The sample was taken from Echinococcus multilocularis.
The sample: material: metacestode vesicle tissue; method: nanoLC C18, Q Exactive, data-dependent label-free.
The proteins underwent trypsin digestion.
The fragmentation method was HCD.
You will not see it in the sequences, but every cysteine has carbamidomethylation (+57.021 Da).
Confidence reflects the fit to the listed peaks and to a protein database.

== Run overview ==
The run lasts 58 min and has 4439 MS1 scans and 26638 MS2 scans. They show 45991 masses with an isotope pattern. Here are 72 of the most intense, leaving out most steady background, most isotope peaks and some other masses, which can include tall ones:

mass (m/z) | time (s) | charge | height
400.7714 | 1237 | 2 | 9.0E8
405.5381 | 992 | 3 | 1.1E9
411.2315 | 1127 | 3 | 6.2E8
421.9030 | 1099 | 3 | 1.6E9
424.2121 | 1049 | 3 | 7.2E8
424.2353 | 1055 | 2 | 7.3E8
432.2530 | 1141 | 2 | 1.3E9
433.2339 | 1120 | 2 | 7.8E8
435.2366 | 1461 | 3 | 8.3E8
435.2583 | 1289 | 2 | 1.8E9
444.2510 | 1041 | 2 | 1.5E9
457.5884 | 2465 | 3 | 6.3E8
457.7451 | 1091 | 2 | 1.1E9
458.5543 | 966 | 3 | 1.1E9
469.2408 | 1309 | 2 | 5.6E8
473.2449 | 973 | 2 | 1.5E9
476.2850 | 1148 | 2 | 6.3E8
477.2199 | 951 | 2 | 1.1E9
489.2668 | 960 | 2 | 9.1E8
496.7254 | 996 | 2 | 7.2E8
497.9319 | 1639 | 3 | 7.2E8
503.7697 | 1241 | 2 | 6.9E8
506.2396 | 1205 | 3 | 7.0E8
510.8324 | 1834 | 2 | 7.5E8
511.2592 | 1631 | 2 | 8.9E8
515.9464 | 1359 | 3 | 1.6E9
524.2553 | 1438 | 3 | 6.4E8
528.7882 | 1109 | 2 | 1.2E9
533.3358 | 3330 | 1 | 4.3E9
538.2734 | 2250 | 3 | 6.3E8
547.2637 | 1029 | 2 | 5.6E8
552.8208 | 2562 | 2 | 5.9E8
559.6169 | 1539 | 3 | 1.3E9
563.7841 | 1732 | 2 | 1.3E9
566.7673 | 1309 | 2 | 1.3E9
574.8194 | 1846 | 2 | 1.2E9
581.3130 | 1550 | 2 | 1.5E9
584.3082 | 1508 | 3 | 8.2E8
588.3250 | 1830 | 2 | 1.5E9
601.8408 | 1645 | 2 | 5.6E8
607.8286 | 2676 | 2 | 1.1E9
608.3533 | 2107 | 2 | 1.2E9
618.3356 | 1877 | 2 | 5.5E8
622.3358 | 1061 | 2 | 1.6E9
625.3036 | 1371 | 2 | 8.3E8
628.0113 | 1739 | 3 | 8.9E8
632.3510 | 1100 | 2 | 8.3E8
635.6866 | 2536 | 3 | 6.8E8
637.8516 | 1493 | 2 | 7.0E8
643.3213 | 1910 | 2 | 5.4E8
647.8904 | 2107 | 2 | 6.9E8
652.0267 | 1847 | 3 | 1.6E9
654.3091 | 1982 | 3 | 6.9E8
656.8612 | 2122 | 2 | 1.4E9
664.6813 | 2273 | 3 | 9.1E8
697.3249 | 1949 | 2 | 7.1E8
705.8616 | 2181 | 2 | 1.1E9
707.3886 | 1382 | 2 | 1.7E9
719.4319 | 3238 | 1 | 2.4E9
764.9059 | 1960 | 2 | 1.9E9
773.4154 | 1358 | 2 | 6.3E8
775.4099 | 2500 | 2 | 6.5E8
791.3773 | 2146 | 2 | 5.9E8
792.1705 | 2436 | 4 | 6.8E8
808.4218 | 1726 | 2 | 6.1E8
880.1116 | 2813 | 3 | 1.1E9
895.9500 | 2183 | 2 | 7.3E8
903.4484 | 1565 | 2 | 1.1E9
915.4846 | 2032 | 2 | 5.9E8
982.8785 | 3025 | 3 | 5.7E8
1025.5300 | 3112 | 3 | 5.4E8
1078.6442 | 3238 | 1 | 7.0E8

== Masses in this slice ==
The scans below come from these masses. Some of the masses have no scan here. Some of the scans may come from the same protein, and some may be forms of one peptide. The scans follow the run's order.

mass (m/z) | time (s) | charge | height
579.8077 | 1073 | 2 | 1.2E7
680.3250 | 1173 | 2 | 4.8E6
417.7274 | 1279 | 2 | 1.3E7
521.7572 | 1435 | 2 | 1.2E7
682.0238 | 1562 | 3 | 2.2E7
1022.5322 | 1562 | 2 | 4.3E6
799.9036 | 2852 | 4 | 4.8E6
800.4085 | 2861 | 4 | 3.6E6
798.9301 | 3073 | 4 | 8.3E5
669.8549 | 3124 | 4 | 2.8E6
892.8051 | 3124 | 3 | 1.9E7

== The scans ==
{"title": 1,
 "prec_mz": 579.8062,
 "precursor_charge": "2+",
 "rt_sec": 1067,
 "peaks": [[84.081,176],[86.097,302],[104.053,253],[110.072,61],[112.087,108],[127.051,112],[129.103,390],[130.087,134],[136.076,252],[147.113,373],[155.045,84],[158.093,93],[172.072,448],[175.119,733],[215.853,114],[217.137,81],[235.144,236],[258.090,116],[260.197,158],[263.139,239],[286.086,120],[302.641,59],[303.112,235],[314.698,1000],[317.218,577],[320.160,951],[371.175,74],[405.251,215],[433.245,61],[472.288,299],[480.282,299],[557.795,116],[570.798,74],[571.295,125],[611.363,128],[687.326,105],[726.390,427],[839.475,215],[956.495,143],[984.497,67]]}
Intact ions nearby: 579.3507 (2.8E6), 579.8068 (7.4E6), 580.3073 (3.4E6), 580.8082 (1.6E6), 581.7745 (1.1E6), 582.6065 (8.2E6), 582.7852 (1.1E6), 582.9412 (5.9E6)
Peaks accounted for: y1 +R (175.119) | y4 +PTV (472.288) | y5^2 +R (314.698) | b2 +GN (172.072) | b3 +M (303.112) | b6 +IDR (687.326) | b9 +PTV (984.497) | y1-17 (158.093) | y5-17 (611.363) | y6-17 (726.390) | y7-17 (839.475) | b2-17 (155.045) | b3-17 (286.086) | a9 (956.495) | precursor-18^2 (570.798) | precursor-17^2 (571.295) | imm L/I (86.097) | imm M (104.053) | imm R-17 (112.087)
Interpretation: GNMIDRPTVR, confident, 99%
Source protein: Citrate lyase subunit beta protein (A0A068Y3V7)

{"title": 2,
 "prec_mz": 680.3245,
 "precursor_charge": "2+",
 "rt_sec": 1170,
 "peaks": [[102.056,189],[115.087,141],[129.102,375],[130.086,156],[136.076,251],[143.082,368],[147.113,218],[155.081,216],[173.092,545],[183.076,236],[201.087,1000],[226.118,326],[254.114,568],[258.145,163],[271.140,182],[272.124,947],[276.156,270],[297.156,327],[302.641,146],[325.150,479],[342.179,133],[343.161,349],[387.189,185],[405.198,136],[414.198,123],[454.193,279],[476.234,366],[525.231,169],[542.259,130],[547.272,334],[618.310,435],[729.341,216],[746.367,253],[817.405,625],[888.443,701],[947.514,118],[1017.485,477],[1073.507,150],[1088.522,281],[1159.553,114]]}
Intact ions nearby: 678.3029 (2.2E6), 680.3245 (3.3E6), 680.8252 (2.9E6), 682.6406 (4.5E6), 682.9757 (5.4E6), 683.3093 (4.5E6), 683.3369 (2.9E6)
Peaks accounted for: y1 +K (147.113) | y2 +E (276.156) | y3 +E (405.198) | y4 +A (476.234) | y5 +A (547.272) | y6 +A (618.310) | y7 +Q (746.367) | y8 +A (817.405) | y9 +A (888.443) | y10 +E (1017.485) | y11 +A (1088.522) | y12 +A (1159.553) | b2 +EA (201.087) | b3 +A (272.124) | b4 +A (343.161) | y1-18 (129.102) | y1-17 (130.086) | y2-18 (258.145) | y3-18 (387.189) | y7-17 (729.341) | b2-18 (183.076) | b3-18 (254.114) | b4-18 (325.150) | b5-18 (454.193) | b6-18 (525.231) | a1 (102.056) | a2 (173.092) | AA-28 internal (115.087) | AA internal (143.082) | AAQ internal (271.140) | AAQA internal (342.179)
Interpretation: EAAAEAAQAAAEEK, confident, 99%
Source protein: DDRGK domain-containing protein 1 (EmuJ_001029000, A0A068YK83)

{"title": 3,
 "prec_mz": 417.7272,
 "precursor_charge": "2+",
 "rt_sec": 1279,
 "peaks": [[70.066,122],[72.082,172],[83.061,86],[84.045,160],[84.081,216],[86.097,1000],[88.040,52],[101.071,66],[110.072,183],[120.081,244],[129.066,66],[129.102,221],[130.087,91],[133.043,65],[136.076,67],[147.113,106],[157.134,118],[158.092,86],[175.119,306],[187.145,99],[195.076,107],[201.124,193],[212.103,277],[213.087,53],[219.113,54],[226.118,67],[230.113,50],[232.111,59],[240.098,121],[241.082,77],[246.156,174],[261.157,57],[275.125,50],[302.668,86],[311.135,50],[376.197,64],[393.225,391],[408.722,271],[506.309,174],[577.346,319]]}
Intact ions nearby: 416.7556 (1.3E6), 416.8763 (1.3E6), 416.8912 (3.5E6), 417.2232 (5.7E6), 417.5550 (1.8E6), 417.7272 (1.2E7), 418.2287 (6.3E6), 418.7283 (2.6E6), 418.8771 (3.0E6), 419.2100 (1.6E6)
Peaks accounted for: y1 +R (175.119) | y2 +A (246.156) | y3 +F (393.225) | y4 +L (506.309) | y5 +A (577.346) | y1-17 (158.092) | y3-17 (376.197) | b2-18 (240.098) | b2-17 (241.082) | b3-18 (311.135) | a1 (101.071) | a2 (230.113) | precursor-18^2 (408.722) | FA internal (219.113) | imm E-18 (84.045) | imm L/I (86.097) | imm F (120.081)
Interpretation: QEALFAR, confident, 99%
Source protein: Citrate lyase subunit beta protein (A0A068Y3V7)

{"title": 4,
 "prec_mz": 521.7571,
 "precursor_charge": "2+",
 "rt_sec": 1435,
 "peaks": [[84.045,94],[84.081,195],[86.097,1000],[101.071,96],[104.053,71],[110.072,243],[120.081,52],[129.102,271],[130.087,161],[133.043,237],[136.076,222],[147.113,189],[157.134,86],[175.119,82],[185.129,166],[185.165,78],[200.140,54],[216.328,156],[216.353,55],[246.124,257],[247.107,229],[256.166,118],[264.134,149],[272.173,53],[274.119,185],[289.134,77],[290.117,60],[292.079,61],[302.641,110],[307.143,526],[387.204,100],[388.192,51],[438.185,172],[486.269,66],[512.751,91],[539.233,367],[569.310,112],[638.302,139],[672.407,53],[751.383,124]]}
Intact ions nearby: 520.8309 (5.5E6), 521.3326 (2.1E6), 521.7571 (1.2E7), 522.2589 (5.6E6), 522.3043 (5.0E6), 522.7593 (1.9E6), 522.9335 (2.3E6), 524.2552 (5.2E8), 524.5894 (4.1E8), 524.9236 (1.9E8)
Peaks accounted for: y1 +K (147.113) | y2 +C (307.143) | y3 +M (438.185) | y4 +T (539.233) | y5 +V (638.302) | y6 +L (751.383) | y1-18 (129.102) | y1-17 (130.087) | y2-18 (289.134) | y2-17 (290.117) | b2-18 (274.119) | b3-18 (387.204) | b3-17 (388.192) | b4-18 (486.269) | a1 (101.071) | a2 (264.134) | precursor-18^2 (512.751) | MC internal (292.079) | imm Q-17 (84.045) | imm K-17 (84.081) | imm L/I (86.097) | imm M (104.053) | imm C(cam) (133.043) | imm Y (136.076)
Interpretation: QYLVTMCK, confident, 99%
Source protein: Citrate lyase subunit beta protein (A0A068Y3V7)

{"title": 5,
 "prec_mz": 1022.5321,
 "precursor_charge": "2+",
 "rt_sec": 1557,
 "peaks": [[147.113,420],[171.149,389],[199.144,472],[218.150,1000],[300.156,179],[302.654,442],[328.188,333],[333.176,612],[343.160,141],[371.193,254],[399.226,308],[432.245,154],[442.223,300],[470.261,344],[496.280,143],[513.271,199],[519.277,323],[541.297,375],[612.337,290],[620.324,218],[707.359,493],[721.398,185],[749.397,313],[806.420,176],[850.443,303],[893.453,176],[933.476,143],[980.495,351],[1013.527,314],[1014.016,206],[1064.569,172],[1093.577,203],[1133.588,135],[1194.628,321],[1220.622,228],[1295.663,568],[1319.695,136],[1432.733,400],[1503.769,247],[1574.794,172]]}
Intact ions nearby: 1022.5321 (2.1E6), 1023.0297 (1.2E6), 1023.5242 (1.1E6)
Peaks accounted for: y1 +K (147.113) | y2 +A (218.150) | y3 +D (333.176) | y4 +V (432.245) | y5 +S (519.277) | y6 +T (620.324) | y7 +S (707.359) | y8 +V (806.420) | y9 +S (893.453) | y10 +S (980.495) | y11 +L (1093.577) | y12 +T (1194.628) | y13 +T (1295.663) | y14 +H (1432.733) | y15 +A (1503.769) | y16 +A (1574.794) | b2 +VV (199.144) | b3 +E (328.188) | b4 +A (399.226) | b5 +A (470.261) | b6 +A (541.297) | b7 +A (612.337) | b8 +H (749.397) | b9 +T (850.443) | b11 +TL (1064.569) | b10-18 (933.476) | b12-18 (1133.588) | b13-18 (1220.622) | b14-18 (1319.695) | a2 (171.149) | a8 (721.398) | precursor-18^2 (1013.527) | precursor-17^2 (1014.016) | VEA internal (300.156) | EAAA internal (343.160) | VEAA internal (371.193)
Interpretation: VVEAAAAHTTLSSVSTSVDAK, confident, 99%
Source protein: Citrate lyase subunit beta protein (A0A068Y3V7)

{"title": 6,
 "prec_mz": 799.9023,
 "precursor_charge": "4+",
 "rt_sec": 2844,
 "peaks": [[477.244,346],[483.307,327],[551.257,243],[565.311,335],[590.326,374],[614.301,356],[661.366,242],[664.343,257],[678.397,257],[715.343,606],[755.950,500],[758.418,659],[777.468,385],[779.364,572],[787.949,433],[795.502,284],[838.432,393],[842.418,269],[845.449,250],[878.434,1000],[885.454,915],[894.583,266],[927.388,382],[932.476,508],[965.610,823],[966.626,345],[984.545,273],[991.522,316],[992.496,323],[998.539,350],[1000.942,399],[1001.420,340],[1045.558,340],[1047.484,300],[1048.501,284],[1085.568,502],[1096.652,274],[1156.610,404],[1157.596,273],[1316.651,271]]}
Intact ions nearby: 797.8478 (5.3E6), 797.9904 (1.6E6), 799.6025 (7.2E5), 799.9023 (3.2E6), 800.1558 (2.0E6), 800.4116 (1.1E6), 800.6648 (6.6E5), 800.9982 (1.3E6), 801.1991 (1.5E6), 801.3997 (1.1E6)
Peaks accounted for: y4 (477.244) | y5 +H (614.301) | y6 +T (715.343) | y8 +GI (885.454) | y9 +L (998.539) | y10 +S (1085.568) | y11 +A (1156.610) | y12 +C (1316.651) | y18^2 (1000.942) | b7 (795.502) | b8 +V (894.583) | b9 +A (965.610) | b9^2 (483.307) | b10 +M (1096.652) | b19-17^2 (1047.484)
Interpretation: ETLKLPLVAMVFGSDDYCASLGITHSQSR at M+1, fairly confident, 90%
Source protein: Citrate lyase subunit beta protein (A0A068Y3V7)

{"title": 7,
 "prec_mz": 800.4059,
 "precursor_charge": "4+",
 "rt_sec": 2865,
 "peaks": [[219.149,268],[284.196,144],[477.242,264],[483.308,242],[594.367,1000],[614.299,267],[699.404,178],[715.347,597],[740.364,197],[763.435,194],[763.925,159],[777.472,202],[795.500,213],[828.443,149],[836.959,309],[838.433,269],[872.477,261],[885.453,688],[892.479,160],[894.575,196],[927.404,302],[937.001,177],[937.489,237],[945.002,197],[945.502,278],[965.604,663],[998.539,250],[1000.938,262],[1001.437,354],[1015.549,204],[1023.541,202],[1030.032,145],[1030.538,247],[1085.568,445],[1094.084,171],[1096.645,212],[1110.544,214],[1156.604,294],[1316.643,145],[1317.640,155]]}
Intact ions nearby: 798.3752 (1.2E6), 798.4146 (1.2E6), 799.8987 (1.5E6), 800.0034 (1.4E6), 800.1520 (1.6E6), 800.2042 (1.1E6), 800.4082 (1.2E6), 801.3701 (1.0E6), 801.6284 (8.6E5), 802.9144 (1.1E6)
Peaks accounted for: y4 (477.242) | y5 +H (614.299) | y6 +T (715.347) | y7 +I (828.443) | y8 +G (885.453) | y9 +L (998.539) | y10 +S (1085.568) | y11 +A (1156.604) | y12 +C (1316.643) | y13^2 +Y (740.364) | y17^2 (927.404) | y18^2 +F (1000.938) | b7 (795.500) | b8 +V (894.575) | b9 +A (965.604) | b9^2 (483.308) | b10 +M (1096.645) | b7-18 (777.472) | LVA internal (284.196) | y18^2 M+1 (1001.437) | y12 M+1 (1317.640)
Interpretation: ETLKLPLVAMVFGSDDYCASLGITHSQSR at M+3, confident, 99%
Source protein: Citrate lyase subunit beta protein (A0A068Y3V7)

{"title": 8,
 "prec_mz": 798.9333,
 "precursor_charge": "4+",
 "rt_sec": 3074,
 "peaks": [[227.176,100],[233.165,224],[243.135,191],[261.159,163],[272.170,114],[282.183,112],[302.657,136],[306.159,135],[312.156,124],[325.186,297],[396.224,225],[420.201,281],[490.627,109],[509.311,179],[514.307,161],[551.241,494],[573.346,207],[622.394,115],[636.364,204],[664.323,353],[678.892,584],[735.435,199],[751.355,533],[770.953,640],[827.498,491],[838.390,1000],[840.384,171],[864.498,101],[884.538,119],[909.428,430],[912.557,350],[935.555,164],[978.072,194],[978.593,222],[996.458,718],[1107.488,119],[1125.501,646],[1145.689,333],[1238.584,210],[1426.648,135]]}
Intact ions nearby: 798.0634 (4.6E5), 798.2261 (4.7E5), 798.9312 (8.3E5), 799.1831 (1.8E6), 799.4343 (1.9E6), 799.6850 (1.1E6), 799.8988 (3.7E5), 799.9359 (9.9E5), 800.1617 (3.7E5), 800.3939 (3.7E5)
Peaks accounted for: y2 +MR (306.159) | y3 +N (420.201) | y4 +M (551.241) | y5 +L (664.323) | y6 +S (751.355) | y7 +S (838.390) | y8 +A (909.428) | y9 +S (996.458) | y10 +E (1125.501) | y11 +I (1238.584) | y13 +GM (1426.648) | b2 +IF (261.159) | b7 (864.498) | b8 +A (935.555) | b10 +PI (1145.689) | b10^2 (573.346) | b12^2 +PN (678.892) | b13^2 +L (735.435) | b13^3 (490.627) | b14^2 +A (770.953) | b14^3 (514.307) | b15^2 +L (827.498) | b17^2 +IG (912.557) | b18^2 +M (978.072) | y10-18 (1107.488) | b5-18 (636.364) | a2 (233.165) | LI internal (227.176) | IE internal (243.135) | PIA internal (282.183) | IPN internal (325.186) | PNLA internal (396.224) | PNLAL internal (509.311) | PNLALI internal (622.394)
Interpretation: IFQKHPIAPIPNLALIGMIESASSLMNMR, confident, 99%
Source protein: Citrate lyase subunit beta protein (A0A068Y3V7)

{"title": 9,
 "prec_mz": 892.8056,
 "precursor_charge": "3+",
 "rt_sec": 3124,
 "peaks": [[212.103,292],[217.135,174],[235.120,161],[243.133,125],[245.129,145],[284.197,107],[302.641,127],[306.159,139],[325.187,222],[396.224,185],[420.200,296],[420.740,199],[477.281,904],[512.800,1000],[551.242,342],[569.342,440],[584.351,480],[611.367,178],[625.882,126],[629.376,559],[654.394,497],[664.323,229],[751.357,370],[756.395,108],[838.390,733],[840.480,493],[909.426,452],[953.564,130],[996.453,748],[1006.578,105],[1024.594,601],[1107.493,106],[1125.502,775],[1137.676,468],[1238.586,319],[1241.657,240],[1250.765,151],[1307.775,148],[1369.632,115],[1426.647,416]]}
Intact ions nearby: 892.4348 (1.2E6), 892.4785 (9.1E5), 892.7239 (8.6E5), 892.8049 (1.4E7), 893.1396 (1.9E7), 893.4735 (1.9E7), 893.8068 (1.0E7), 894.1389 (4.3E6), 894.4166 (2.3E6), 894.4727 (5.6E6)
Relative to scan 8, this peptide measures about 516.31 Da lighter. The peaks in common include that scan's y5, y6, y7, y8, y9, y10, y11 and y13. Moved by the same mass, divided by the ion's charge: scan 8's b10 to 629.376 (b6 here), b12^2 to 420.740 (b8^2 here), b13^2 to 477.281 (b9^2 here), b14^2 to 512.800 (b10^2 here), b15^2 to 569.342 (b11^2 here).
Peaks accounted for: y2 +MR (306.159) | y3 +N (420.200) | y4 +M (551.242) | y5 +L (664.323) | y6 +S (751.357) | y7 +S (838.390) | y8 +A (909.426) | y9 +S (996.453) | y10 +E (1125.502) | y11 +I (1238.586) | y12 +M (1369.632) | y13 +G (1426.647) | b2 +HP (235.120) | b6 (629.376) | b8 +PN (840.480) | b8^2 (420.740) | b9 +L (953.564) | b9^2 (477.281) | b10 +A (1024.594) | b10^2 (512.800) | b11 +L (1137.676) | b11^2 (569.342) | b12 +I (1250.765) | b12^2 (625.882) | b13 +G (1307.775) | b13^2 (654.394) | y10-18 (1107.493) | b6-18 (611.367) | b10-18 (1006.578) | PN internal (212.103) | IE internal (243.133) | LIG internal (284.197) | IPN internal (325.187) | PNLA internal (396.224)
Interpretation: HPIAPIPNLALIGMIESASSLMNMR, confident, 99%
Source protein: Citrate lyase subunit beta protein (A0A068Y3V7)

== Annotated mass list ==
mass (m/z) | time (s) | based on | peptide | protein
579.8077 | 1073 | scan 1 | GNMIDRPTVR | Citrate lyase subunit beta protein (A0A068Y3V7)
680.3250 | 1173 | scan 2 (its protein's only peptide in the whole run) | EAAAEAAQAAAEEK | DDRGK domain-containing protein 1 (A0A068YK83) (rests on one peptide)
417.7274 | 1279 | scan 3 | QEALFAR | Citrate lyase subunit beta protein (A0A068Y3V7)
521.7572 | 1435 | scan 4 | QYLVTMCK | Citrate lyase subunit beta protein (A0A068Y3V7)
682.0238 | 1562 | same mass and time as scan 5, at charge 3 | VVEAAAAHTTLSSVSTSVDAK | Citrate lyase subunit beta protein (A0A068Y3V7)
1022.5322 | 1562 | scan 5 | VVEAAAAHTTLSSVSTSVDAK | Citrate lyase subunit beta protein (A0A068Y3V7)
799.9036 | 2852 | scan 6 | ETLKLPLVAMVFGSDDYCASLGITHSQSR at M+1 | Citrate lyase subunit beta protein (A0A068Y3V7)
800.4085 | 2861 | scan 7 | ETLKLPLVAMVFGSDDYCASLGITHSQSR at M+3 | Citrate lyase subunit beta protein (A0A068Y3V7)
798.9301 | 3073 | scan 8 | IFQKHPIAPIPNLALIGMIESASSLMNMR | Citrate lyase subunit beta protein (A0A068Y3V7)
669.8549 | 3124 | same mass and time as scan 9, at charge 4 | HPIAPIPNLALIGMIESASSLMNMR | Citrate lyase subunit beta protein (A0A068Y3V7)
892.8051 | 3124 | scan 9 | HPIAPIPNLALIGMIESASSLMNMR | Citrate lyase subunit beta protein (A0A068Y3V7)

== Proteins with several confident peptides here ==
- Scans 1, 3, 4, 5, 6, 7, 8 and 9: 7 peptides of Citrate lyase subunit beta protein (A0A068Y3V7). These scans cover residues 169-197, 205-248, 308-328 and 344-353 of its 418 residues.